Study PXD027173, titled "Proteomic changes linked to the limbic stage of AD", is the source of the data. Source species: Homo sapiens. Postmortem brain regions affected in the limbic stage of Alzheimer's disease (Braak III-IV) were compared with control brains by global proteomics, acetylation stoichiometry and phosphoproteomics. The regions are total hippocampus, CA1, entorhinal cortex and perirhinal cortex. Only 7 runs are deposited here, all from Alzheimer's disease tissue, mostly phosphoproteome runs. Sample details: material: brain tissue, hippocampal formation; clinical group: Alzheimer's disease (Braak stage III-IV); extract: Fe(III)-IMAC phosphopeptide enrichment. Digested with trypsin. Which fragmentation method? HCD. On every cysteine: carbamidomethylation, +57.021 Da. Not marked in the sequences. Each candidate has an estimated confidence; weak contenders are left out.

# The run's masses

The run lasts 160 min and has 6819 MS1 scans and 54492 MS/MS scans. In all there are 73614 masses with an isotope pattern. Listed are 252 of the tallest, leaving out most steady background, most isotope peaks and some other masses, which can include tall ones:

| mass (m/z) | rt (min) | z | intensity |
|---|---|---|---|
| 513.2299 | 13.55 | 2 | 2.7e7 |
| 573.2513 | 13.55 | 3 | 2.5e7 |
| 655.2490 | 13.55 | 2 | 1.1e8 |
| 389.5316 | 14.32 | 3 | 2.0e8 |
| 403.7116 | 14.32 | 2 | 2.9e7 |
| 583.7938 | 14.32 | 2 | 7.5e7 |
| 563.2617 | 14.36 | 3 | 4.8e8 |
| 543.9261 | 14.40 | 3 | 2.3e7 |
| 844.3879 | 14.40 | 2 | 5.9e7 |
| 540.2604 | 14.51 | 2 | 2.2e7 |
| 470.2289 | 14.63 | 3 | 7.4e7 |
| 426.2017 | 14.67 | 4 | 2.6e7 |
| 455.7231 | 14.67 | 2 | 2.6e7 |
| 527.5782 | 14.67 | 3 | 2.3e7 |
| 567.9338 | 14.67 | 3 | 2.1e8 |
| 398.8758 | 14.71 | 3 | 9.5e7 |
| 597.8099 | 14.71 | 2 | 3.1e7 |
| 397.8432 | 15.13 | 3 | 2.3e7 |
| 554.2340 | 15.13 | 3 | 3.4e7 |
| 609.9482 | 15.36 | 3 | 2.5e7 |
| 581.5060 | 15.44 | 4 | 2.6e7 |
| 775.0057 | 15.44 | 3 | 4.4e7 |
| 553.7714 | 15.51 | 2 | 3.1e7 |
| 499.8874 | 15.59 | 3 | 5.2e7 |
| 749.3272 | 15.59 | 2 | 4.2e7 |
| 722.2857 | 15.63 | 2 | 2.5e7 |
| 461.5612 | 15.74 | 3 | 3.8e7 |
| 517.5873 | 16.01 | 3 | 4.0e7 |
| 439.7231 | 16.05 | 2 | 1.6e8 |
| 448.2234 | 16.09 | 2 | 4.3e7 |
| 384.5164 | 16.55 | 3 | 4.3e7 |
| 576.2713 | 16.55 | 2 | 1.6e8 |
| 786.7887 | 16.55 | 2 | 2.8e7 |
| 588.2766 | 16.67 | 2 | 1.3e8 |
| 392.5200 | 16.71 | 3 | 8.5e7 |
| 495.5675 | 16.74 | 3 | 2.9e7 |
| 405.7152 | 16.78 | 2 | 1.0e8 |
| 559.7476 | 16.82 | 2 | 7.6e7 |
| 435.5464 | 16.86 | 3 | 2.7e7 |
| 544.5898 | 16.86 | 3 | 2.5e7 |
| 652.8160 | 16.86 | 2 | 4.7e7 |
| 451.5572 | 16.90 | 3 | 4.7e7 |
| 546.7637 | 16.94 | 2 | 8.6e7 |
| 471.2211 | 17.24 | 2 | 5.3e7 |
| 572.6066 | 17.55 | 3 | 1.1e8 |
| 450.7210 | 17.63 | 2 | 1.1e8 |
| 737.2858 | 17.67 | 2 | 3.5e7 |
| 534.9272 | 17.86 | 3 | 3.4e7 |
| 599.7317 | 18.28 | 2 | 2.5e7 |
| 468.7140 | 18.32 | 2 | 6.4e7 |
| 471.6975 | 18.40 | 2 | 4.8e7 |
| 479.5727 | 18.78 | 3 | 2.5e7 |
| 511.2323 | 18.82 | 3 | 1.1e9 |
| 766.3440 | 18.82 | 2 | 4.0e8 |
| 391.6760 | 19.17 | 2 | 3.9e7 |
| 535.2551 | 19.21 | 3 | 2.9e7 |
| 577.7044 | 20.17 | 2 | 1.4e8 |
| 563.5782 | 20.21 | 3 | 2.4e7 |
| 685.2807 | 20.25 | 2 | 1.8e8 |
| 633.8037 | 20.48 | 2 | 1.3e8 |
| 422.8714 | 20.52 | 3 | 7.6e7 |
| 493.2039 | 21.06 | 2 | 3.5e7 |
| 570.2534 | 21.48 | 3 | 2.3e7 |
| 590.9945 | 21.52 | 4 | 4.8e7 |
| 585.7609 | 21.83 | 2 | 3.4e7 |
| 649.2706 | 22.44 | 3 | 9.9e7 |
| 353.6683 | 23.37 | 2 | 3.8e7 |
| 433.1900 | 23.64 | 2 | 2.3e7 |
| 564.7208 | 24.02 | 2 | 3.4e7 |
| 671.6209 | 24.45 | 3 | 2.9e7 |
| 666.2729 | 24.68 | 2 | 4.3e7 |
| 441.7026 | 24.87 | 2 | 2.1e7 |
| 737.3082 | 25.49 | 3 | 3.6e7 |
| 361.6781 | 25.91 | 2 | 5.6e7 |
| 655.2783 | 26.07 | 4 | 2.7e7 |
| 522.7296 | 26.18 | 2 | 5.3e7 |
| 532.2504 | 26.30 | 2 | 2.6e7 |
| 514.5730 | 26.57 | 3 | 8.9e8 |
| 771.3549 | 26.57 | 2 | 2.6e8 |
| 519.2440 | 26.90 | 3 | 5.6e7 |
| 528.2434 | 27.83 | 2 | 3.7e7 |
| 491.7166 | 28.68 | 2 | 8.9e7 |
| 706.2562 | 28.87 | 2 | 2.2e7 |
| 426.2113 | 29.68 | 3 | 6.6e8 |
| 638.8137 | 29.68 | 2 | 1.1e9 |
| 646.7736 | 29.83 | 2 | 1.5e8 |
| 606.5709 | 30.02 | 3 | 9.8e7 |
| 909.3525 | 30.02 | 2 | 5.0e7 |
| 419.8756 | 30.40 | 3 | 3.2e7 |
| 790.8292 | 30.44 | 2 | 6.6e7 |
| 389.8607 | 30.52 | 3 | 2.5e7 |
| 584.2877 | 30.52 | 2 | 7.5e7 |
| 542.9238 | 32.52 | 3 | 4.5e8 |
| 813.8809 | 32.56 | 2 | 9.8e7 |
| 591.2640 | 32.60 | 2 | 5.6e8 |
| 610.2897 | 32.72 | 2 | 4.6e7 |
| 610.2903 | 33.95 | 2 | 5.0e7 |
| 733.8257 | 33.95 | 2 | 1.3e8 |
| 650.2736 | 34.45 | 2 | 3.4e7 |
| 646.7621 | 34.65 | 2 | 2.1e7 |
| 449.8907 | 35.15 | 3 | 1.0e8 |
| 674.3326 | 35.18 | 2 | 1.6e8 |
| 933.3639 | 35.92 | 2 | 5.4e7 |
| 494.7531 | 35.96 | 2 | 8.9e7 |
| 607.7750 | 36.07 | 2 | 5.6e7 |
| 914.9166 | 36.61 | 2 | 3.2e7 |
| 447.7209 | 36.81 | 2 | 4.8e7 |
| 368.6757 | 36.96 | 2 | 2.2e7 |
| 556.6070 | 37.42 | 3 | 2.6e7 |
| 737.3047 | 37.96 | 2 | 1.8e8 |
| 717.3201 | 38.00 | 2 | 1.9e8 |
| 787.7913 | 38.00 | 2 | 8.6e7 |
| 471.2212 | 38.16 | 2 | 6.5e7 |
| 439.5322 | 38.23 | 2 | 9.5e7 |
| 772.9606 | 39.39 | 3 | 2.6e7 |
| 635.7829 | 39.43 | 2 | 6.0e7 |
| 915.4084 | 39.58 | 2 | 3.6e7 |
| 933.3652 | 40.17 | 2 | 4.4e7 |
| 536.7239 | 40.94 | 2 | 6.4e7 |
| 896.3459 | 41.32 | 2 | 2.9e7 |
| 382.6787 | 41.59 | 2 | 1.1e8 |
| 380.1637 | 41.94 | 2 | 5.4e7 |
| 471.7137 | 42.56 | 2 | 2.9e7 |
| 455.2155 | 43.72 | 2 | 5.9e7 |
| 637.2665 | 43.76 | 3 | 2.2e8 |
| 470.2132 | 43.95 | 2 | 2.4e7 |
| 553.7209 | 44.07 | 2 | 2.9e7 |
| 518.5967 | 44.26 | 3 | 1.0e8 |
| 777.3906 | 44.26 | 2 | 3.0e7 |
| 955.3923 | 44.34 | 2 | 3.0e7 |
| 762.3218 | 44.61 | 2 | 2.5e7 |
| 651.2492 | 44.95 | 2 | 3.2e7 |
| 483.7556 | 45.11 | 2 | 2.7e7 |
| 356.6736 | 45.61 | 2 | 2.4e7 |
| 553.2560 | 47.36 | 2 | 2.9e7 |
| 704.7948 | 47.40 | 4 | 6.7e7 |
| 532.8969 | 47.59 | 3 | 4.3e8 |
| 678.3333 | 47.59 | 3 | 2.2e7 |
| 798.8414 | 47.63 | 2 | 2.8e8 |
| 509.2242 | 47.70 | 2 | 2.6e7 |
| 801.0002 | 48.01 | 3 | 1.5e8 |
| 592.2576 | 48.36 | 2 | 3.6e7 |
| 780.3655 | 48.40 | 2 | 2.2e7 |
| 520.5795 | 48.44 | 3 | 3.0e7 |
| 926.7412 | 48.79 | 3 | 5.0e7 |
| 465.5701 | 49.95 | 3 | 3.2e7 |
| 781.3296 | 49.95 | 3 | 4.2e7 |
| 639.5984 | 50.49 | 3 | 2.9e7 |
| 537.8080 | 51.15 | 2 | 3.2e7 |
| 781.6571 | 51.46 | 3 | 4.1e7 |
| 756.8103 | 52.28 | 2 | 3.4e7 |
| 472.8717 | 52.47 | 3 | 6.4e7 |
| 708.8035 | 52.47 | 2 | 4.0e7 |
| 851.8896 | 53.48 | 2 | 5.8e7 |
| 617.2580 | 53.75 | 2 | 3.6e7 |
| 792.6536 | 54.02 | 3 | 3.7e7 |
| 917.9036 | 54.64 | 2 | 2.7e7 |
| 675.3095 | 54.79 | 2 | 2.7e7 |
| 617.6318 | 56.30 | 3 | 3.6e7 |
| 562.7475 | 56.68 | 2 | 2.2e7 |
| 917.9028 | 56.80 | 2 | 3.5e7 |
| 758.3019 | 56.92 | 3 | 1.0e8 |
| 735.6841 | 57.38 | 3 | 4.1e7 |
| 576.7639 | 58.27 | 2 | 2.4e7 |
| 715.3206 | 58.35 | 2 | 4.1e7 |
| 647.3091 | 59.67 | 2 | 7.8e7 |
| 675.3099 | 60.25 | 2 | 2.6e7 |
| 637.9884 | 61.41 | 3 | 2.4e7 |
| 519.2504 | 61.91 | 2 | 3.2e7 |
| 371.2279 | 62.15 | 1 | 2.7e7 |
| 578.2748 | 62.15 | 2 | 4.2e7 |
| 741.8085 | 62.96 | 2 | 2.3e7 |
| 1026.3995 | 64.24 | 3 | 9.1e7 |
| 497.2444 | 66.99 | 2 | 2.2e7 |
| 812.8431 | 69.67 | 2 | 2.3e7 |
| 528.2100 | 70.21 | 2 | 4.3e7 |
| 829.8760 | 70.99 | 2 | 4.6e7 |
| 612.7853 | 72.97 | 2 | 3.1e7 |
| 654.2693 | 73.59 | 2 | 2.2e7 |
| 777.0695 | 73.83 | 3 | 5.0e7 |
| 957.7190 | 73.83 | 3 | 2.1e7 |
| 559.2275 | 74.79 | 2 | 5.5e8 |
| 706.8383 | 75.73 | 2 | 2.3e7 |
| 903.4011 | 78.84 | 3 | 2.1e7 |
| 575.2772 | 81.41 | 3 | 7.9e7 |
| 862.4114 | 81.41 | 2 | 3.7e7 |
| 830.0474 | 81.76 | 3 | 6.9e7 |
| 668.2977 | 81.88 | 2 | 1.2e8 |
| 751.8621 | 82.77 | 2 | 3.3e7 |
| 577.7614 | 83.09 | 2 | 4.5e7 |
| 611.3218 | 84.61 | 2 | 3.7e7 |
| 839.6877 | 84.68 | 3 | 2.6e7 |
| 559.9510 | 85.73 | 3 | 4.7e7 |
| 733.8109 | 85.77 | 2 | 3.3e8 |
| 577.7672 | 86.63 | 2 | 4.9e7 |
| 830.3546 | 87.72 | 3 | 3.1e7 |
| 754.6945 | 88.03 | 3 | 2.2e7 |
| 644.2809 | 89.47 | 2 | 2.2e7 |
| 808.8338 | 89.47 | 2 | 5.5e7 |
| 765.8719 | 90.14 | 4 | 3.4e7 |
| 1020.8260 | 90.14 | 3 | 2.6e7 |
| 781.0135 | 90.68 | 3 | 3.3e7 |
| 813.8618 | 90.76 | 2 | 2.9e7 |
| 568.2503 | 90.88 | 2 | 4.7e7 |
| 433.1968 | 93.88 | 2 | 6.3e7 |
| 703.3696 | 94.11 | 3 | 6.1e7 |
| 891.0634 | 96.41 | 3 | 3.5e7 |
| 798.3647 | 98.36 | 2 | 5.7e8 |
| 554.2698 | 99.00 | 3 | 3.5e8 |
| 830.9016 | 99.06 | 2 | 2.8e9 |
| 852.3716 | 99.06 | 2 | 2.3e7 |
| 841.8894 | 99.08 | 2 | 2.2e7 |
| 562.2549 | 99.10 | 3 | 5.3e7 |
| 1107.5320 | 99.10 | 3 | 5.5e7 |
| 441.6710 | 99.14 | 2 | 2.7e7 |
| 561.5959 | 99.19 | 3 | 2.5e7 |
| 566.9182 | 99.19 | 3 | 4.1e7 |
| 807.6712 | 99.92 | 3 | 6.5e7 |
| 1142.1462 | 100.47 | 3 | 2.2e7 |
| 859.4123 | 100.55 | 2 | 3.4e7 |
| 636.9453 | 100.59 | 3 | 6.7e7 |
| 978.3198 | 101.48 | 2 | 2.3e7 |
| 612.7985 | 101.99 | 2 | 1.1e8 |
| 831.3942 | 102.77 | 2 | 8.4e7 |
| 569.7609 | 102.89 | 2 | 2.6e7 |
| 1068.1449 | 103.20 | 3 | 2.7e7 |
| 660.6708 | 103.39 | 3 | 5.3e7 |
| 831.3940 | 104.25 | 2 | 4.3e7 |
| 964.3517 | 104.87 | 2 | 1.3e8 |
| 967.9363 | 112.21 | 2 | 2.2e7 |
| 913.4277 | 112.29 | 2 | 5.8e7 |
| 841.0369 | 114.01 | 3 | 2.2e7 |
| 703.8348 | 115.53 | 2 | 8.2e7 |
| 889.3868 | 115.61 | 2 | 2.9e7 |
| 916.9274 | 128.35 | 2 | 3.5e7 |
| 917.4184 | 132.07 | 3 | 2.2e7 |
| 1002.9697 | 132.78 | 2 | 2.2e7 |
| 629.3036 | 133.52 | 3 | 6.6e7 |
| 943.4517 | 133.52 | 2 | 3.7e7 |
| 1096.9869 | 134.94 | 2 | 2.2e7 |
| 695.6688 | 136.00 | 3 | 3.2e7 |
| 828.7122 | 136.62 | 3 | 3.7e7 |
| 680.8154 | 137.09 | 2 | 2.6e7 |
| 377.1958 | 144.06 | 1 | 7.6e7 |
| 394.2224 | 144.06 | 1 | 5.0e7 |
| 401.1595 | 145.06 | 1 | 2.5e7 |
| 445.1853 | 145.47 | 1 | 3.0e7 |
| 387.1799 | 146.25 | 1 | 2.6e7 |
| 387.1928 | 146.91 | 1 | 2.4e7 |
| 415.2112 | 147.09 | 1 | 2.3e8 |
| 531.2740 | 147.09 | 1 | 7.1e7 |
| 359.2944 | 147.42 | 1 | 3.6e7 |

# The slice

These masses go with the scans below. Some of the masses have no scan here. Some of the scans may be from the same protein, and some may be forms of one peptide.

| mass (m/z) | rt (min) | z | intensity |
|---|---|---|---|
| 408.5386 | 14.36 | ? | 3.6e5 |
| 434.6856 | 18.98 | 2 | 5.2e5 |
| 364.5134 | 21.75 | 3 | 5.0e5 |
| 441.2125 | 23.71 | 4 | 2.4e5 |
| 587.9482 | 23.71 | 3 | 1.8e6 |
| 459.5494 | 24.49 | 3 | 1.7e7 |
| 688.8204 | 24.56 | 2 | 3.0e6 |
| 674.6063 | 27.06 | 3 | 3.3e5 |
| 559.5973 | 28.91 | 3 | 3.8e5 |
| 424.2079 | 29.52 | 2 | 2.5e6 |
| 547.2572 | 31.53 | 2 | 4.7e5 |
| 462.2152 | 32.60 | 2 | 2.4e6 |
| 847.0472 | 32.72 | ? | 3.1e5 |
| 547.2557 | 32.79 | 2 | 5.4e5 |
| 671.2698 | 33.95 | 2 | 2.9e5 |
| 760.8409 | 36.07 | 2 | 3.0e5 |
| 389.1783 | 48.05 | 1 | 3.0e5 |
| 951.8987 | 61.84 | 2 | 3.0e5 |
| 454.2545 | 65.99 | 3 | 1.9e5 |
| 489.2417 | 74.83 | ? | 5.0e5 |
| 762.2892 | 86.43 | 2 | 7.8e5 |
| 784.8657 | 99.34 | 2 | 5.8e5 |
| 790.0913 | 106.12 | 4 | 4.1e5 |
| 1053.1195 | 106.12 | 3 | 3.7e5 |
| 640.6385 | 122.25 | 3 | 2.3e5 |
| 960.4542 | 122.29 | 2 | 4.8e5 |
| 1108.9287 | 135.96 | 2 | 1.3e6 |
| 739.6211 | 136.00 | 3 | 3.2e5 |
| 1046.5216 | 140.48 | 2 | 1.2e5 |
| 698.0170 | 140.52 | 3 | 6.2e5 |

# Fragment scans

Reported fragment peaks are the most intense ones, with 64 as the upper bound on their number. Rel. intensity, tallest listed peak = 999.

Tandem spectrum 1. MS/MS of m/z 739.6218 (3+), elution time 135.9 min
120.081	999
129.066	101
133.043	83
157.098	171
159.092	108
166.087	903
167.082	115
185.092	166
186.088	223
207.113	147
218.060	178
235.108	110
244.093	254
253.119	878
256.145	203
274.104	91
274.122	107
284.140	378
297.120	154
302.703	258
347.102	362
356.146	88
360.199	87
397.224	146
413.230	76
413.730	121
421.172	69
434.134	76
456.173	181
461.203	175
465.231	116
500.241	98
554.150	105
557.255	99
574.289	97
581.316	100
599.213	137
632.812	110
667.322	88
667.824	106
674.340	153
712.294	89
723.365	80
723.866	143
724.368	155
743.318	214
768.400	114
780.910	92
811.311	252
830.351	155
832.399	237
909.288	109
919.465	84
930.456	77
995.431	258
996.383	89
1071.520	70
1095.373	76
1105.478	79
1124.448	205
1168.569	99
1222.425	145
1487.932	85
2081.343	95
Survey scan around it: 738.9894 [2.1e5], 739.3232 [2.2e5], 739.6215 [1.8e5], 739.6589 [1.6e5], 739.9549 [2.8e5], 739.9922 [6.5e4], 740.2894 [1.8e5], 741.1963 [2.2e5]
Hits:
1. NEET(ph)PEEGQQPWLCGESF (confident)
From: Ganglioside-induced differentiation-associated protein 1 (GDAP1, Q8TB36)
Ions assigned: 166.087: y1, 253.119: y2, 599.213: y5, 712.294: y6, 995.431: y8, 244.093: b2, 554.150: b4, 909.288: b7, 1222.425: b10, 235.108: y2-18, 421.172: y4-18, 1105.478: y9-18, 456.173: b4-98, 811.311: b7-98, 996.383: b9-98, 1124.448: b10-98, 186.088: GQ internal, 218.060: CG internal, 256.145: PW-28 internal, 274.104: GES internal, 274.122: LC internal, 284.140: PW internal, 347.102: CGE internal, 356.146: PEE internal, 397.224: PWL internal, 434.134: CGES internal, 557.255: PWLC internal, 743.318: PWLCGE internal, 120.081: immonium F, 133.043: immonium C(cam), 159.092: immonium W

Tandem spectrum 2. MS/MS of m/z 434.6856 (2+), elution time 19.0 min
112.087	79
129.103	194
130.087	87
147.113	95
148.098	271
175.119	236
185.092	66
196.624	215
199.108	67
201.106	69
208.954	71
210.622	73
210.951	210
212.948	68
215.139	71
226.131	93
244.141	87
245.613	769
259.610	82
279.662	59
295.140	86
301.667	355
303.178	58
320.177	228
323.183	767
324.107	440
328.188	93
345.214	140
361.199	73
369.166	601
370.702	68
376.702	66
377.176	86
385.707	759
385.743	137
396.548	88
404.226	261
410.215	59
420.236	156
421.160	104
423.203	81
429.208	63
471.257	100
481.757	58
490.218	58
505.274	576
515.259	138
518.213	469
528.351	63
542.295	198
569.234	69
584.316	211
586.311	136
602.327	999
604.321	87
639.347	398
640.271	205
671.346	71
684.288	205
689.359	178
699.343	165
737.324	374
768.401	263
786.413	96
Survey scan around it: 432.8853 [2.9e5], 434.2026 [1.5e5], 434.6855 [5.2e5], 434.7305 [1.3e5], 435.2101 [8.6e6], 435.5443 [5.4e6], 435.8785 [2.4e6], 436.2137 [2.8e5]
Hits:
1. MPAGS(ph)PTK (confident)
From: Palmitoyltransferase ZDHHC23 (ZDHHC23, Q8IYP9)
Ions assigned: 147.113: y1, 345.214: y3, 569.234: y5, 640.271: y6, 737.324: y7, 369.166: y7(2+), 129.103: y1-18, 130.087: y1-17, 328.188: y3-17, 471.257: y5-98, 542.295: y6-98, 639.347: y7-98, 320.177: y7-98(2+), 201.106: a2

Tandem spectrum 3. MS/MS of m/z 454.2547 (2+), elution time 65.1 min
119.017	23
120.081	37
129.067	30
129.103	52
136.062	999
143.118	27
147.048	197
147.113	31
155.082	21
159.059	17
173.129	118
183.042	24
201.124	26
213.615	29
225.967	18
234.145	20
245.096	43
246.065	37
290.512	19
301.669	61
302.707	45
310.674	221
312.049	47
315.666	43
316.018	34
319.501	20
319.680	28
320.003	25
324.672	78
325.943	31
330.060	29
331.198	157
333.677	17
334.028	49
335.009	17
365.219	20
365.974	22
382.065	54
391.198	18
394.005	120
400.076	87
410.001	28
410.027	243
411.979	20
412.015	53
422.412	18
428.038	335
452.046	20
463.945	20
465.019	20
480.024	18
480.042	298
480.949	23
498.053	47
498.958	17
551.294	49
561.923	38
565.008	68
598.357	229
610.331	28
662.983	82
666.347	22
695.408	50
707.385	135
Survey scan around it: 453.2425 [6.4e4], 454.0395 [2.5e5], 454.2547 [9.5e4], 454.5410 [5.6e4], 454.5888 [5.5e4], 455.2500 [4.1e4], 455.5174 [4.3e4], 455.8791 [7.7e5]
Hits: unidentified

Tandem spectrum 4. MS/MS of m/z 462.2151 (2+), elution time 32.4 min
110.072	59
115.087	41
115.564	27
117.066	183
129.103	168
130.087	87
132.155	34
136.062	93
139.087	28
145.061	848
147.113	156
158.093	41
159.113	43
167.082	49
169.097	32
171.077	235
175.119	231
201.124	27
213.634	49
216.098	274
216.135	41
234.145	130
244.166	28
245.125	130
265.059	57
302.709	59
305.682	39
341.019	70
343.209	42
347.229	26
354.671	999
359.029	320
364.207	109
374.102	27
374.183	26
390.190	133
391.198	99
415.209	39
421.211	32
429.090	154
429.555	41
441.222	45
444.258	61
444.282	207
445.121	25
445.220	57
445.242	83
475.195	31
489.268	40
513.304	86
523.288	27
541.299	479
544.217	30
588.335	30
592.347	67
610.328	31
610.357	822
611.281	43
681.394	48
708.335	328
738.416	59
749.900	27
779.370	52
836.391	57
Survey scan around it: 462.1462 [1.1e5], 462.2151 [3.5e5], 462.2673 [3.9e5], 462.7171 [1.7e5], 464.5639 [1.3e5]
Hits:
1. SGAPS(ph)PLSK (confident)
From: Clathrin coat assembly protein AP180 (SNAP91, O60641)
Ions assigned: 147.113: y1, 234.145: y2, 347.229: y3, 444.282: y4, 611.281: y5, 708.335: y6, 354.671: y6(2+), 779.370: y7, 390.190: y7(2+), 836.391: y8, 145.061: b2, 216.098: b3, 129.103: y1-18, 130.087: y1-17, 216.135: y2-18, 513.304: y5-98, 610.357: y6-98, 305.682: y6-98(2+), 681.394: y7-98, 738.416: y8-98, 117.066: a2, 169.097: AP internal, 201.124: LS internal, 265.059: PS(ph) internal, 475.195: PS(ph)PL internal

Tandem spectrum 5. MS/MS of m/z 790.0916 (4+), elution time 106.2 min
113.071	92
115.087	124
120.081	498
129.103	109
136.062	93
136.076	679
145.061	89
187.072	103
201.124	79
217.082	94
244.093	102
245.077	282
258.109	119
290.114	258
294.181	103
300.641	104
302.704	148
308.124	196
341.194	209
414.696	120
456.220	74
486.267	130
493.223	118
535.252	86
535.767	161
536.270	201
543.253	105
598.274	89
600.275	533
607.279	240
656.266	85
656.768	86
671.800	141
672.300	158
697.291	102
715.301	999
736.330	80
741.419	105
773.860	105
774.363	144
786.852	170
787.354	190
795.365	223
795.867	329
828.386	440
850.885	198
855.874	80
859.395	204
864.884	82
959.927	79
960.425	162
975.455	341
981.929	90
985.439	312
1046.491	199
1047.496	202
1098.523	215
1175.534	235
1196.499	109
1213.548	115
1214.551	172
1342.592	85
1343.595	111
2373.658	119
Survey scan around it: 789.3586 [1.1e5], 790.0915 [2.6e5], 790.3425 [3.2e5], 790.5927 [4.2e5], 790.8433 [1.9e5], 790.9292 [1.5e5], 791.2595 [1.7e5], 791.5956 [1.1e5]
Hits:
1. GSYLTHEAS(ph)GLDEQGEAREAFLN(deam)GSDGHK isolated at M+1 (probable)
From: Cell adhesion molecule 4 (CADM4, Q8NFZ8)
Ions assigned: 341.194: y3, 456.220: y4, 543.253: y5, 600.275: y6, 300.641: y6(2+), 715.301: y7, 828.386: y8, 414.696: y8(2+), 975.455: y9, 1046.491: y10, 1175.534: y11, 145.061: b2, 308.124: b3, 859.395: b8, 1196.499: b11, 656.266: b12(2+), 129.103: y1-18, 697.291: y7-18, 290.114: b3-18, 985.439: b10-98, 493.223: b10-98(2+), 1098.523: b11-98, 1213.548: b12-98, 607.279: b12-98(2+), 1342.592: b13-98, 671.800: b13-98(2+), 187.072: GE internal, 217.082: DE-28 internal, 245.077: DE internal, 258.109: EQ internal, 120.081: immonium F, 136.076: immonium Y, 656.768: b12(2+) M+1, 672.300: b13-98(2+) M+1, 1047.496: y10 M+1, 1214.551: b12-98 M+1, 1343.595: b13-98 M+1

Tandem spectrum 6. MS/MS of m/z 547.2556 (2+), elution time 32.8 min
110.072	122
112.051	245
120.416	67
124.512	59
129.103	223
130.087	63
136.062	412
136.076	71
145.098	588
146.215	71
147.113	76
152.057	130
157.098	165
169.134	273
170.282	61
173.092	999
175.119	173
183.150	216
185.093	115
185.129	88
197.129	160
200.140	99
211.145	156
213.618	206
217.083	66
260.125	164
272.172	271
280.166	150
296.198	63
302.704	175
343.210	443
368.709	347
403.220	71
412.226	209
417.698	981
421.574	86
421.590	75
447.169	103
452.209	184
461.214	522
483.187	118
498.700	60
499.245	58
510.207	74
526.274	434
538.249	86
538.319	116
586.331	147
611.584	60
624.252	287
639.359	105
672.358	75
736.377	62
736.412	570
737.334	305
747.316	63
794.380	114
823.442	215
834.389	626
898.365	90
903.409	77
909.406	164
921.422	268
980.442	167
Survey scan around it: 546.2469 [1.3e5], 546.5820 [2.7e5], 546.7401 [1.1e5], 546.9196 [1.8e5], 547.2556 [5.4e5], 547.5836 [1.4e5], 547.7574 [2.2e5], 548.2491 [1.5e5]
Hits:
1. TASPINS(ph)PAR (confident)
From: Fibronectin type III and SPRY domain-containing protein 1 (FSD1, Q9BTV5)
Ions assigned: 175.119: y1, 343.210: y3, 510.207: y4, 624.252: y5, 737.334: y6, 834.389: y7, 417.698: y7(2+), 921.422: y8, 461.214: y8(2+), 173.092: b2, 260.125: b3, 526.274: y5-98, 639.359: y6-98, 736.412: y7-98, 368.709: y7-98(2+), 823.442: y8-98, 903.409: y8-18, 452.209: y8-18(2+), 145.098: a2, 538.249: precursor-18(2+), 157.098: SP-28 internal, 183.150: PI-28 internal, 185.093: SP internal, 211.145: PI internal

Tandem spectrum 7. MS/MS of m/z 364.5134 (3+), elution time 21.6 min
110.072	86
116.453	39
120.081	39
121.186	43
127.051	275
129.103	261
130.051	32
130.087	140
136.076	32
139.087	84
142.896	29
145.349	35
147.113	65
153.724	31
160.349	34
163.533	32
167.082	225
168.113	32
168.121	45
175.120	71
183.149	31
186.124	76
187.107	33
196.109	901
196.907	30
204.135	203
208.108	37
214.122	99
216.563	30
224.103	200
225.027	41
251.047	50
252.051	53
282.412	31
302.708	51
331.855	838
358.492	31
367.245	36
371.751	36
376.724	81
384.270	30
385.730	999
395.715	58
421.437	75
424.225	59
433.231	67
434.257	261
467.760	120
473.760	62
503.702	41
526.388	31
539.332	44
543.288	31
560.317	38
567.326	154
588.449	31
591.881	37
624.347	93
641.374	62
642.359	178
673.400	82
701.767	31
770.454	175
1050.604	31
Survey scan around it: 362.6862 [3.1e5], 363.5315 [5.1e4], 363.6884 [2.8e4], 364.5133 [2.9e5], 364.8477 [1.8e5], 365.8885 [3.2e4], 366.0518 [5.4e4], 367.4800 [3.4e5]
Hits:
1. GS(ph)PPLRAEGK (confident)
From: Ganglioside-induced differentiation-associated protein 1 (GDAP1, Q8TB36)
Ions assigned: 147.113: y1, 204.135: y2, 560.317: y5, 673.400: y6, 770.454: y7, 385.730: y7(2+), 434.257: y8(2+), 225.027: b2, 129.103: y1-18, 130.087: y1-17, 186.124: y2-18, 187.107: y2-17, 543.288: y5-17, 376.724: y7-18(2+), 127.051: b2-98, 224.103: b3-98, 395.715: b8-98(2+), 424.225: b9-98(2+), 331.855: precursor-98(3+), 367.245: PLR internal, 567.326: PLRAE internal, 624.347: PLRAEG internal

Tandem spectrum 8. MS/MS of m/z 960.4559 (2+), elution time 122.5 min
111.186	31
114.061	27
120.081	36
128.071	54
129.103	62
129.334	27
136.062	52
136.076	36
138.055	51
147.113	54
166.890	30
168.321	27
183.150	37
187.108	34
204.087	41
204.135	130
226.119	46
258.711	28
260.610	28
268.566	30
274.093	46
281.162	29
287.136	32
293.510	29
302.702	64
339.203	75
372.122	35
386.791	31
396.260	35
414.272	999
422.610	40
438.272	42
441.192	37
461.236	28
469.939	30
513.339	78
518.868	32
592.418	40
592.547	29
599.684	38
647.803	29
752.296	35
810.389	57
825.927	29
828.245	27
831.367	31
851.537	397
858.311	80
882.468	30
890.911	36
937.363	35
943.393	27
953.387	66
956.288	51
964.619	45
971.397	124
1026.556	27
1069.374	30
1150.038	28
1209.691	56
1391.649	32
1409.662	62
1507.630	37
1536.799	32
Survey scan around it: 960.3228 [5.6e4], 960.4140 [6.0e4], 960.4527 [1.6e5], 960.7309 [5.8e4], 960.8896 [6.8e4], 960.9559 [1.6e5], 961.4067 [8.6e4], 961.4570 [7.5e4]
Hits:
1. ATNES(ph)EDEIPQLVPIGK (probable)
From: Ribosomal L1 domain-containing protein 1 (RSL1D1, O76021)
Ions assigned: 147.113: y1, 204.135: y2, 414.272: y4, 513.339: y5, 851.537: y8, 964.619: y9, 287.136: b3, 956.288: b8, 1069.374: b9, 129.103: y1-18, 187.108: y2-17, 396.260: y4-18, 858.311: b8-98, 971.397: b9-98, 226.119: PQ internal, 339.203: IPQ internal, 438.272: PQLV internal

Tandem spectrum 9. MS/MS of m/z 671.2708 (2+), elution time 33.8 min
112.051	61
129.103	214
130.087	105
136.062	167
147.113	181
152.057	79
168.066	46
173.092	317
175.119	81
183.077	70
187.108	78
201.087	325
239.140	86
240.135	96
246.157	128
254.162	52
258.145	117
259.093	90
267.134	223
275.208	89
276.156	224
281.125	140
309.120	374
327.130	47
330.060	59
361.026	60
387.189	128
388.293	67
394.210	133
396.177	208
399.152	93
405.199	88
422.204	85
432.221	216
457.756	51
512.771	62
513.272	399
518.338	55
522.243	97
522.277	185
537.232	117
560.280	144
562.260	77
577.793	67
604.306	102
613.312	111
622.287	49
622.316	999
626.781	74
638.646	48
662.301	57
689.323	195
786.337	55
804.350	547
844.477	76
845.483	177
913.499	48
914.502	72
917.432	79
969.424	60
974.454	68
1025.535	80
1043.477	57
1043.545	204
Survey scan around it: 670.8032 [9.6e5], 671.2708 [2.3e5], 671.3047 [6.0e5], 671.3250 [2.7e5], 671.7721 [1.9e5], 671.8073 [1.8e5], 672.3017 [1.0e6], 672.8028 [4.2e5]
Hits:
1. EAS(ph)GLDEQGEAR (confident)
From: Cell adhesion molecule 4 (CADM4, Q8NFZ8)
Ions assigned: 175.119: y1, 246.157: y2, 432.221: y4, 560.280: y5, 689.323: y6, 804.350: y7, 917.432: y8, 974.454: y9, 201.087: b2, 786.337: y7-18, 1043.477: y10-98, 522.243: y10-98(2+), 183.077: b2-18, 327.130: b4-98, 173.092: a2, 622.287: precursor-98(2+)

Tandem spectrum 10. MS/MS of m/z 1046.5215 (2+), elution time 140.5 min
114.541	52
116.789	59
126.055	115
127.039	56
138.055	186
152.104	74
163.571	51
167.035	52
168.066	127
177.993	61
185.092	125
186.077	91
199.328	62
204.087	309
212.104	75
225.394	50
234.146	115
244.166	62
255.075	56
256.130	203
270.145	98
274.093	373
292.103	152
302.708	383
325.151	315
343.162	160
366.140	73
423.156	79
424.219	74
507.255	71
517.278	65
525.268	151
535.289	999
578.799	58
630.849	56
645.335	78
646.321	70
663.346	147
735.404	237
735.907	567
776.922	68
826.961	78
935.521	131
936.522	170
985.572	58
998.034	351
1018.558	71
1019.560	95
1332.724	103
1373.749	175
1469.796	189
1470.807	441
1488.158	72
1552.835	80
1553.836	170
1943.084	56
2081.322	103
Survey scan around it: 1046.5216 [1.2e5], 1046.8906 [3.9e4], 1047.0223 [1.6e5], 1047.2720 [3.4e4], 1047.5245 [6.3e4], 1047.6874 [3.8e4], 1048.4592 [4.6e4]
Hits:
1. (ac)-AAASVT(ph)PPGSLELLQPGFSK (probable)
From: TNF receptor-associated factor 2 (TRAF2, Q12933)
Ions assigned: 234.146: y2, 535.289: y5, 663.346: y6, 1018.558: y9, 1469.796: y14, 735.404: y14(2+), 185.092: b2, 256.130: b3, 343.162: b4, 517.278: y5-18, 645.335: y6-18, 646.321: y6-17, 1552.835: y15-98, 776.922: y15-98(2+), 325.151: b4-18, 424.219: b5-18, 525.268: b6-98

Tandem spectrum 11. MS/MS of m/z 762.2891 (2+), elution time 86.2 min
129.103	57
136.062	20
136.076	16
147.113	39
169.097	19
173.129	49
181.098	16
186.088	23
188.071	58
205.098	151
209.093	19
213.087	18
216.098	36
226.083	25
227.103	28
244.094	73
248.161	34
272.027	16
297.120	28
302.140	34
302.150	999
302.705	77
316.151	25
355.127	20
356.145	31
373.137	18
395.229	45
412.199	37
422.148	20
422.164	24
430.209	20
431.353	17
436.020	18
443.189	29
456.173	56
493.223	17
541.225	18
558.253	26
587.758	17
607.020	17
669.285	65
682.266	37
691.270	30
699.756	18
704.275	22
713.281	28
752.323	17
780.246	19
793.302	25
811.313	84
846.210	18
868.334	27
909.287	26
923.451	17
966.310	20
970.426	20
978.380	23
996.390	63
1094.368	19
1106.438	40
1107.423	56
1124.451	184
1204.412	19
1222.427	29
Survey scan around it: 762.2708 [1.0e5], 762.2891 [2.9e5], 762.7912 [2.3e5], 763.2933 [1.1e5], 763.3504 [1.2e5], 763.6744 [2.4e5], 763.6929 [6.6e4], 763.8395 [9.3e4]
Relative to scan 1, the neutral mass is about 693.28 Da lighter. Shared peaks include scan 1's b2, b7 and b10. Shifted by that mass: scan 1's y8 to 302.150 (y2 here).
Hits:
1. NEET(ph)PEEGQQPW (confident)
From: Ganglioside-induced differentiation-associated protein 1 (GDAP1, Q8TB36)
Ions assigned: 205.098: y1, 302.150: y2, 430.209: y3, 970.426: y8, 244.094: b2, 373.137: b3, 780.246: b6, 909.287: b7, 966.310: b8, 1094.368: b9, 1222.427: b10, 412.199: y3-18, 226.083: b2-18, 355.127: b3-18, 456.173: b4-98, 682.266: b6-98, 811.313: b7-98, 868.334: b8-98, 996.390: b9-98, 1124.451: b10-98, 1204.412: b10-18, 216.098: a2, 186.088: GQ internal, 209.093: PE-18 internal, 227.103: PE internal, 356.145: PEE internal, 443.189: EGQQ internal, 541.225: PEEGQ internal, 669.285: PEEGQQ internal

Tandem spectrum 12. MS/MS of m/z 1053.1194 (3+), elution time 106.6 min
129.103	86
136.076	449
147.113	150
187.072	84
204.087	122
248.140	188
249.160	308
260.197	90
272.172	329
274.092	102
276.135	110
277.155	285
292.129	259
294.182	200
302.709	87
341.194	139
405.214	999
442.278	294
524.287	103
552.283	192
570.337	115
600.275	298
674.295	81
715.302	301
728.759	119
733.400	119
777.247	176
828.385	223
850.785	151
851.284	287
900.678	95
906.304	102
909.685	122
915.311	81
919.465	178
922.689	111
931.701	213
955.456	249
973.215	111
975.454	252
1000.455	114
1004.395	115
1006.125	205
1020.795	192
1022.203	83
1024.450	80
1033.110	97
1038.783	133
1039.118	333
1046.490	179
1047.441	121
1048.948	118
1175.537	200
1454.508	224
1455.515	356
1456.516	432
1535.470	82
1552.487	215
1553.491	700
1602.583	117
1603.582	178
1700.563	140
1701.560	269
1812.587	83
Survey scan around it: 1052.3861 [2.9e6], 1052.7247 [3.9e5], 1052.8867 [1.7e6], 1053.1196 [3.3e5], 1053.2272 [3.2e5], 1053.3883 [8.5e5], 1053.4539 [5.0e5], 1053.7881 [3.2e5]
Hits:
1. GSYLTHEAS(ph)GLDEQGEAREAFLN(deam)GSDGHK isolated at M+1 (possible)
From: Cell adhesion molecule 4 (CADM4, Q8NFZ8), if the peptide is right
Ions assigned: 147.113: y1, 341.194: y3, 600.275: y6, 715.302: y7, 828.385: y8, 975.454: y9, 1046.490: y10, 1175.537: y11, 129.103: y1-18, 292.129: y6-17(2+), 136.076: immonium Y

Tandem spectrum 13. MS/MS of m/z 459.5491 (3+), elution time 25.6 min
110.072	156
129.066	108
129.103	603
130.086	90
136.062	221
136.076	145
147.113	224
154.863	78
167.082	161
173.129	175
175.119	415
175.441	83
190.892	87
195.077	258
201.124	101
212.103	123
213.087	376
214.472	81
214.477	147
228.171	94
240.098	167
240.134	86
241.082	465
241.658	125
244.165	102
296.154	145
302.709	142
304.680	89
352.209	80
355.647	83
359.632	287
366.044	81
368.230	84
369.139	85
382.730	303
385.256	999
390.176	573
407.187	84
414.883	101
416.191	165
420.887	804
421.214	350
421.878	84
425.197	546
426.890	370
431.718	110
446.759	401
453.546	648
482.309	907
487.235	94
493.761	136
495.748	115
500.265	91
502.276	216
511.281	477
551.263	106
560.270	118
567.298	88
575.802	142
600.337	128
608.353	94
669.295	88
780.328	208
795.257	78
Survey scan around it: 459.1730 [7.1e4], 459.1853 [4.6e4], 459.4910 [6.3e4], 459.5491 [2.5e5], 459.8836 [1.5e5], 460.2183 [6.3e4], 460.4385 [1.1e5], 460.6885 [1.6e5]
Hits:
1. QEEQRGS(ph)PPLR (confident)
From: Ganglioside-induced differentiation-associated protein 1 (GDAP1, Q8TB36)
Ions assigned: 175.119: y1, 385.256: y3, 482.309: y4, 241.658: y4(2+), 431.718: y7(2+), 495.748: y8(2+), 560.270: y9(2+), 368.230: y3-17, 608.353: y6-98, 304.680: y6-98(2+), 382.730: y7-98(2+), 446.759: y8-98(2+), 487.235: y8-17(2+), 511.281: y9-98(2+), 551.263: y9-18(2+), 575.802: y10-98(2+), 240.098: b2-18, 241.082: b2-17, 369.139: b3-18, 426.890: precursor-98(3+), 453.546: precursor-18(3+)

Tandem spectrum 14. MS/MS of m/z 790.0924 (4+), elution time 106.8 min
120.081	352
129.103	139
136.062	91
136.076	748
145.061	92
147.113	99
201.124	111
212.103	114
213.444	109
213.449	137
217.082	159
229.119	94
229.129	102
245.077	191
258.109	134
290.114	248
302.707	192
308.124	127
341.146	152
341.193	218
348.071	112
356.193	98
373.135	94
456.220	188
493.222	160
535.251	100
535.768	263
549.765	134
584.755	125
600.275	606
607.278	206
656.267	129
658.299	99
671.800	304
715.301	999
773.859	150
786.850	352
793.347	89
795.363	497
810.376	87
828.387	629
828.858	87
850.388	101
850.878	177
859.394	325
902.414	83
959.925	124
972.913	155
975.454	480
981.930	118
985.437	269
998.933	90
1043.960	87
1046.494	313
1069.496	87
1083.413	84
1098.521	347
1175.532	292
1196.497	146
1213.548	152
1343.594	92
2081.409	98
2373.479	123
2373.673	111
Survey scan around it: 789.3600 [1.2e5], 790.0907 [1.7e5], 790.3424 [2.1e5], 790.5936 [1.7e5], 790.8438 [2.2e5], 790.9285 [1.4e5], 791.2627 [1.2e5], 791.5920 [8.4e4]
Hits:
1. GSYLTHEAS(ph)GLDEQGEAREAFLN(deam)GSDGHK isolated at M+1 (probable)
From: Cell adhesion molecule 4 (CADM4, Q8NFZ8)
Ions assigned: 147.113: y1, 341.193: y3, 456.220: y4, 600.275: y6, 715.301: y7, 828.387: y8, 975.454: y9, 1046.494: y10, 1175.532: y11, 145.061: b2, 308.124: b3, 859.394: b8, 1083.413: b10, 1196.497: b11, 656.267: b12(2+), 129.103: y1-18, 810.376: y8-18, 850.388: y16-17(2+), 290.114: b3-18, 985.437: b10-98, 493.222: b10-98(2+), 1098.521: b11-98, 549.765: b11-98(2+), 1213.548: b12-98, 607.278: b12-98(2+), 671.800: b13-98(2+), 828.858: b16-98(2+), 201.124: LD-28 internal, 217.082: DE-28 internal, 229.119: LD internal, 245.077: DE internal, 258.109: EQ internal, 373.135: DEQ internal, 120.081: immonium F, 136.076: immonium Y

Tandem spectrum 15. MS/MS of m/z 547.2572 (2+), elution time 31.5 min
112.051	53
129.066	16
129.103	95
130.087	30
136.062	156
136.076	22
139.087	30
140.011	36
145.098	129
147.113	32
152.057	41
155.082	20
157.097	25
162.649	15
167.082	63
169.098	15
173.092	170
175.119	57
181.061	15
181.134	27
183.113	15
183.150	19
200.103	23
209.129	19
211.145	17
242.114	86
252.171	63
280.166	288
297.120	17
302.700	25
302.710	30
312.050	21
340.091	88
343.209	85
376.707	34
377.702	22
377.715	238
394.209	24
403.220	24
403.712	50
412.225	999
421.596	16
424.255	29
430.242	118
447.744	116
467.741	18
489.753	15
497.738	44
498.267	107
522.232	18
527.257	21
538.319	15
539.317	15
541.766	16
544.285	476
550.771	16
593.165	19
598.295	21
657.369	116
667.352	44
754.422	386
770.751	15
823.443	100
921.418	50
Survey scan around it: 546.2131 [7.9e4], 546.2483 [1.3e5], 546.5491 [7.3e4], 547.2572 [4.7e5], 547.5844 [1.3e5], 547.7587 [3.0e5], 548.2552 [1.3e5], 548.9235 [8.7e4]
The same precursor as scan 6. A modification may sit on another residue here, which would move the fragments between the two sites. Recurring here: scan 6's b2, y1, y3 and y8.
Hits:
1. TAS(ph)PINSPAR (confident)
From: Fibronectin type III and SPRY domain-containing protein 1 (FSD1, Q9BTV5)
Ions assigned: 175.119: y1, 343.209: y3, 430.242: y4, 544.285: y5, 657.369: y6, 754.422: y7, 377.715: y7(2+), 921.418: y8, 173.092: b2, 340.091: b3, 527.257: y5-17, 823.443: y8-98, 447.744: y9-98(2+), 155.082: b2-18, 242.114: b3-98, 145.098: a2, 498.267: precursor-98(2+), 169.098: PA internal, 183.150: PI-28 internal, 211.145: PI internal

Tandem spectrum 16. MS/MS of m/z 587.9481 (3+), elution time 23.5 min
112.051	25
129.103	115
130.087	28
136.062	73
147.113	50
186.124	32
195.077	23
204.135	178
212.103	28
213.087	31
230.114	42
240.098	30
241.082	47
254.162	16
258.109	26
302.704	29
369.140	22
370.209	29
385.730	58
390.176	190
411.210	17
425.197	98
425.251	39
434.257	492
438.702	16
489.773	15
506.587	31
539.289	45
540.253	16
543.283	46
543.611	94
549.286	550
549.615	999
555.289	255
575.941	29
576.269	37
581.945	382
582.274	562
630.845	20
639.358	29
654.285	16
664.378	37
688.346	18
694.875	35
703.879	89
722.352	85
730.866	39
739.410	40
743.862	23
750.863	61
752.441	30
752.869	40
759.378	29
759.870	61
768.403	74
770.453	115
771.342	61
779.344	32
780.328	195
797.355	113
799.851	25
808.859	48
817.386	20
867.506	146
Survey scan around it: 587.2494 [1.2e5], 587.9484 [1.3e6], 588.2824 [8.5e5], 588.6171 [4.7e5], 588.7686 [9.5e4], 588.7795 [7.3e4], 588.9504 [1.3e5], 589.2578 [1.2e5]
Compared with scan 13, this peptide measures about 385.20 Da heavier. Shifted by that mass, divided by the ion's charge: scan 13's y3 to 770.453 (y7 here), y4 to 867.506 (y8 here), y4(2+) to 434.257 (y8(2+) here), y8(2+) to 688.346 (y12(2+) here), y9(2+) to 752.869 (y13(2+) here).
Hits:
1. QEEQRGS(ph)PPLRAEGK (confident)
From: Ganglioside-induced differentiation-associated protein 1 (GDAP1, Q8TB36)
Ions assigned: 147.113: y1, 204.135: y2, 770.453: y7, 385.730: y7(2+), 867.506: y8, 434.257: y8(2+), 688.346: y12(2+), 752.869: y13(2+), 817.386: y14(2+), 258.109: b2, 129.103: y1-18, 130.087: y1-17, 186.124: y2-18, 752.441: y7-18, 425.251: y8-18(2+), 639.358: y12-98(2+), 703.879: y13-98(2+), 743.862: y13-18(2+), 768.403: y14-98(2+), 240.098: b2-18, 241.082: b2-17, 369.140: b3-18, 654.285: b5-17, 797.355: b7-98, 730.866: b13-98(2+), 771.342: b13-17(2+), 759.378: b14-98(2+), 799.851: b14-17(2+), 230.114: a2, 555.289: precursor-98(3+), 581.945: precursor-18(3+), 582.274: precursor-17(3+), 664.378: PPLRAE internal

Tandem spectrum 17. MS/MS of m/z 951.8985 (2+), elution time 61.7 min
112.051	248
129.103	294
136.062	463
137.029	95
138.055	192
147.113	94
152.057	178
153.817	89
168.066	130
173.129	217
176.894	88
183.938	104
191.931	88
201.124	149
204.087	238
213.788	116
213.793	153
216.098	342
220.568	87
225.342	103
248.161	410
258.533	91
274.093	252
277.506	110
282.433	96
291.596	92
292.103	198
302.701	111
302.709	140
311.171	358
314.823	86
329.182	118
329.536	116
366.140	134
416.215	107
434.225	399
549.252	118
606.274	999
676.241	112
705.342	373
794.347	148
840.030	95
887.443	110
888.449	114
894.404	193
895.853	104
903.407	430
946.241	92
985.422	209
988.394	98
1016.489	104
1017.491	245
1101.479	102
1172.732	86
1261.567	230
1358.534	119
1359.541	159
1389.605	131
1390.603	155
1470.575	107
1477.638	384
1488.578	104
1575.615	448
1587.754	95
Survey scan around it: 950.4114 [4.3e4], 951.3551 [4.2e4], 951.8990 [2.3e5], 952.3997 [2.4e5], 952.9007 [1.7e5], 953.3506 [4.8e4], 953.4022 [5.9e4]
Hits:
1. ISQSEDEES(ph)IVGDGETK (confident)
From: Stannin (SNN, O75324)
Ions assigned: 147.113: y1, 248.161: y2, 434.225: y4, 549.252: y5, 606.274: y6, 705.342: y7, 985.422: y9, 1358.534: y12, 201.124: b2, 329.182: b3, 416.215: b4, 129.103: y1-18, 887.443: y9-98, 1016.489: y10-98, 1389.605: y13-98, 311.171: b3-18, 173.129: a2, 888.449: y9-98 M+1, 1359.541: y12 M+1, 1390.603: y13-98 M+1

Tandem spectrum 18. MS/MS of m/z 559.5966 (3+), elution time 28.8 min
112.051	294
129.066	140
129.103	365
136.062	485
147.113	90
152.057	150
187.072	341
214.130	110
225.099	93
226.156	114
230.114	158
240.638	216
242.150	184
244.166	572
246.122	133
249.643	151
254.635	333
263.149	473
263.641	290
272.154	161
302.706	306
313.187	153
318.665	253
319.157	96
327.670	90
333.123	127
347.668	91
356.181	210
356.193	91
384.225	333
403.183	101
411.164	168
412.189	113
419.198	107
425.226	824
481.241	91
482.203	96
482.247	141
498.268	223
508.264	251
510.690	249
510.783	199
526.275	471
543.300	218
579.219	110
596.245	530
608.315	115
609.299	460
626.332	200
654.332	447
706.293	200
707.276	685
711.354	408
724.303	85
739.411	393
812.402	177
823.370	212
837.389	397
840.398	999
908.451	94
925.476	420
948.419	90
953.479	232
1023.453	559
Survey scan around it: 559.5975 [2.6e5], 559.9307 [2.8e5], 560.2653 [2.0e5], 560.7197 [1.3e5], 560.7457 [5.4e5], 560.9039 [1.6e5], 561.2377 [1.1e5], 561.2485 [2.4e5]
Hits:
1. RGPNTQGELQNAS(ph)PK (confident)
From: Protein phosphatase 1 regulatory subunit 1C (PPP1R1C, Q8WVI7)
Ions assigned: 147.113: y1, 244.166: y2, 411.164: y3, 482.203: y4, 596.245: y5, 724.303: y6, 837.389: y7, 419.198: y7(2+), 1023.453: y9, 214.130: b2, 425.226: b4, 526.275: b5, 263.641: b5(2+), 654.332: b6, 327.670: b6(2+), 711.354: b7, 356.181: b7(2+), 840.398: b8, 953.479: b9, 129.103: y1-18, 226.156: y2-18, 313.187: y3-98, 384.225: y4-98, 498.268: y5-98, 579.219: y5-17, 626.332: y6-98, 706.293: y6-18, 707.276: y6-17, 739.411: y7-98, 948.419: y8-18, 925.476: y9-98, 508.264: b5-18, 254.635: b5-18(2+), 318.665: b6-18(2+), 319.157: b6-17(2+), 347.668: b7-17(2+), 823.370: b8-17, 412.189: b8-17(2+), 812.402: a8, 187.072: GE internal, 230.114: TQ internal, 242.150: LQ internal, 356.193: LQN internal

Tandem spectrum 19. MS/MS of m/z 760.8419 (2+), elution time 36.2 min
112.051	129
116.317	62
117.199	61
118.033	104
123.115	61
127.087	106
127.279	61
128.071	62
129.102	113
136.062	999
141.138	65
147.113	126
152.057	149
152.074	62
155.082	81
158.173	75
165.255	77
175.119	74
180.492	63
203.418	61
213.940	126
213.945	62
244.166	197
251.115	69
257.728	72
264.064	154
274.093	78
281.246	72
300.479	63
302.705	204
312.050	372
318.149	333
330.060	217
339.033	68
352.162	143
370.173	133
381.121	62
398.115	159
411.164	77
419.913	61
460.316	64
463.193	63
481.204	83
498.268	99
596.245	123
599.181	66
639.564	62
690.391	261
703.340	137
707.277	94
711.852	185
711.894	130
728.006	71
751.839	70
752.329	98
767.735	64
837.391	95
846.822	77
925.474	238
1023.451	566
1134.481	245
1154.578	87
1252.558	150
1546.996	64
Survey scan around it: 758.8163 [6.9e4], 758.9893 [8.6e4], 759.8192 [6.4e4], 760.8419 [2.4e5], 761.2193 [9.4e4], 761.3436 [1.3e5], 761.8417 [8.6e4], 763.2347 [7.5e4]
Compared with scan 18, the neutral mass is about 156.10 Da lighter. Recurring here: that scan's y1, y2, y3, y5, y7 and y9. Shifted by that mass: scan 18's b5 to 370.173 (b4 here).
Hits:
1. GPNTQGELQNAS(ph)PK (confident)
From: Protein phosphatase 1 regulatory subunit 1C (PPP1R1C, Q8WVI7)
Ions assigned: 147.113: y1, 244.166: y2, 411.164: y3, 596.245: y5, 837.391: y7, 1023.451: y9, 1252.558: y11, 155.082: b2, 370.173: b4, 129.102: y1-18, 498.268: y5-98, 707.277: y6-17, 925.474: y9-98, 1134.481: y10-17, 1154.578: y11-98, 251.115: b3-18, 352.162: b4-18, 481.204: b5-17, 127.087: a2, 711.852: precursor-98(2+), 751.839: precursor-18(2+), 752.329: precursor-17(2+)

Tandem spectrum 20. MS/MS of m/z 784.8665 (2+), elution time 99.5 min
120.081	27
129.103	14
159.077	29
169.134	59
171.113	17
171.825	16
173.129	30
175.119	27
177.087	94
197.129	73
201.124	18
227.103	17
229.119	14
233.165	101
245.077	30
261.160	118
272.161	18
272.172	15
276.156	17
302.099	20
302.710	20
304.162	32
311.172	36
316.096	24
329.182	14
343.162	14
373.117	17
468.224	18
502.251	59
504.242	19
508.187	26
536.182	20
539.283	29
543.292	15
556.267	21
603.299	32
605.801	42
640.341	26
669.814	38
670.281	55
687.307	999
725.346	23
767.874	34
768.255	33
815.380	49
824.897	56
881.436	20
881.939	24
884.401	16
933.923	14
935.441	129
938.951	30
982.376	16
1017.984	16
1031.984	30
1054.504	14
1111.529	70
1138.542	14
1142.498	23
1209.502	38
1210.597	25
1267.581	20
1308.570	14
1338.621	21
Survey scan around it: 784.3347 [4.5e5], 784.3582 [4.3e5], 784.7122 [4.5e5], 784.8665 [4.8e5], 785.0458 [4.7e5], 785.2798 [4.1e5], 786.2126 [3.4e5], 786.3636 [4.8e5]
Hits:
1. IFVGGLS(ph)PDTPEEK (confident)
From: Heterogeneous nuclear ribonucleoprotein D0 (HNRNPD, Q14103)
Ions assigned: 276.156: y2, 502.251: y4, 603.299: y5, 815.380: y7, 982.376: y8, 1209.502: y11, 1308.570: y12, 261.160: b2, 129.103: y1-18, 884.401: y8-98, 1054.504: y10-98, 1111.529: y11-98, 556.267: y11-98(2+), 1210.597: y12-98, 605.801: y12-98(2+), 233.165: a2, 120.081: immonium F

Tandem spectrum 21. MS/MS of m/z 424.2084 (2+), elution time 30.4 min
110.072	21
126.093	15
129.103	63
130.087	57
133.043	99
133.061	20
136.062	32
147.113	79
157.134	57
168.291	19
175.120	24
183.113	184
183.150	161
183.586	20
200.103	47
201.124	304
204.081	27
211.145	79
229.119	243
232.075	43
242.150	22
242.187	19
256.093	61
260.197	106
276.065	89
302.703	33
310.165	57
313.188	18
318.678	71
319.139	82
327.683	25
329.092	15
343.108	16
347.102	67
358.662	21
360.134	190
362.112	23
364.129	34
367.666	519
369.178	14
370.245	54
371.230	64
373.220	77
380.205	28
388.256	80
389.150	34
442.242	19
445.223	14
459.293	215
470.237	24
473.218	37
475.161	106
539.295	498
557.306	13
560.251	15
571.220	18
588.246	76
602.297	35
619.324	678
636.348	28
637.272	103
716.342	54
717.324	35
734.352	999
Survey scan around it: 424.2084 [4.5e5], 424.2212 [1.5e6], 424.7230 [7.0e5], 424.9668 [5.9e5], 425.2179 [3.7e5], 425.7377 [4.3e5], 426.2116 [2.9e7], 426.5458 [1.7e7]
Hits: none found

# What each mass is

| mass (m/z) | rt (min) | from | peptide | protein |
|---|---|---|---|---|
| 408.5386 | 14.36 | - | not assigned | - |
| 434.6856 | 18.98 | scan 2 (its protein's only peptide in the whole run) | MPAGS(ph)PTK | ZDHHC23 (rests on one peptide) |
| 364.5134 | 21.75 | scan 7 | GS(ph)PPLRAEGK | GDAP1 |
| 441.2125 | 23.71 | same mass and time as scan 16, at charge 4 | QEEQRGS(ph)PPLRAEGK | GDAP1 |
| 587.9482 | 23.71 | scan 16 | QEEQRGS(ph)PPLRAEGK | GDAP1 |
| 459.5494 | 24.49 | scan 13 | QEEQRGS(ph)PPLR | GDAP1 |
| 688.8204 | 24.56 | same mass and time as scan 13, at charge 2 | QEEQRGS(ph)PPLR | GDAP1 |
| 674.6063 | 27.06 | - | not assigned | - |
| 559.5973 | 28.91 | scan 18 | RGPNTQGELQNAS(ph)PK | PPP1R1C |
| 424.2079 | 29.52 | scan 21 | not assigned | - |
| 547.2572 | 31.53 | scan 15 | TAS(ph)PINSPAR | FSD1 |
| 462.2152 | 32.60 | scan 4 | SGAPS(ph)PLSK | SNAP91 |
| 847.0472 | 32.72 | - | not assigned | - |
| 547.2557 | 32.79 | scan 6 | TASPINS(ph)PAR | FSD1 |
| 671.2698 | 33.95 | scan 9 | EAS(ph)GLDEQGEAR | CADM4 |
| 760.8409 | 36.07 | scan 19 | GPNTQGELQNAS(ph)PK | PPP1R1C |
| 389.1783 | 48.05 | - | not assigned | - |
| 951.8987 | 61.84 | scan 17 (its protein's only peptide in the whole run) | ISQSEDEES(ph)IVGDGETK | SNN (rests on one peptide) |
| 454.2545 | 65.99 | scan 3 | not assigned | - |
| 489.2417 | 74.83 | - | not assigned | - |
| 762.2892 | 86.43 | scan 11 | NEET(ph)PEEGQQPW | GDAP1 |
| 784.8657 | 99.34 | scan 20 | IFVGGLS(ph)PDTPEEK | HNRNPD |
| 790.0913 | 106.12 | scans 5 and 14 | GSYLTHEAS(ph)GLDEQGEAREAFLN(deam)GSDGHK isolated at M+1 | CADM4 |
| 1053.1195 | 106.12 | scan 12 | GSYLTHEAS(ph)GLDEQGEAREAFLN(deam)GSDGHK isolated at M+1 (uncertain) | CADM4, if the peptide is right |
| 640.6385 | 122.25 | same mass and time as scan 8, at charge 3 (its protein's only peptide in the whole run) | ATNES(ph)EDEIPQLVPIGK | RSL1D1 (rests on one peptide) |
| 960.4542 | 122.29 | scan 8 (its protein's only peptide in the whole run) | ATNES(ph)EDEIPQLVPIGK | RSL1D1 (rests on one peptide) |
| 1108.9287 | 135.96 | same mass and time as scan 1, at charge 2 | NEET(ph)PEEGQQPWLCGESF | GDAP1 |
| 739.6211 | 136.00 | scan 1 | NEET(ph)PEEGQQPWLCGESF | GDAP1 |
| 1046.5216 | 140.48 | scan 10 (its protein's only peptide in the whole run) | (ac)-AAASVT(ph)PPGSLELLQPGFSK | TRAF2 (rests on one peptide) |
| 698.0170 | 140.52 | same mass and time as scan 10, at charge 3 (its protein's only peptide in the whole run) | (ac)-AAASVT(ph)PPGSLELLQPGFSK | TRAF2 (rests on one peptide) |

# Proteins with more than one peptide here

- Scans 1, 7, 11, 13 and 16: 5 peptides of Ganglioside-induced differentiation-associated protein 1 (GDAP1, Q8TB36). These scans cover residues 5-19 and 227-244 of its 358 residues.
- Scans 5, 9 and 14: 2 peptides of Cell adhesion molecule 4 (CADM4, Q8NFZ8). These scans cover residues 353-381 of its 388 residues. Scan 12 may belong here too.
- Scans 18 and 19: 2 peptides of Protein phosphatase 1 regulatory subunit 1C (PPP1R1C, Q8WVI7). These scans cover residues 53-67 of its 109 residues.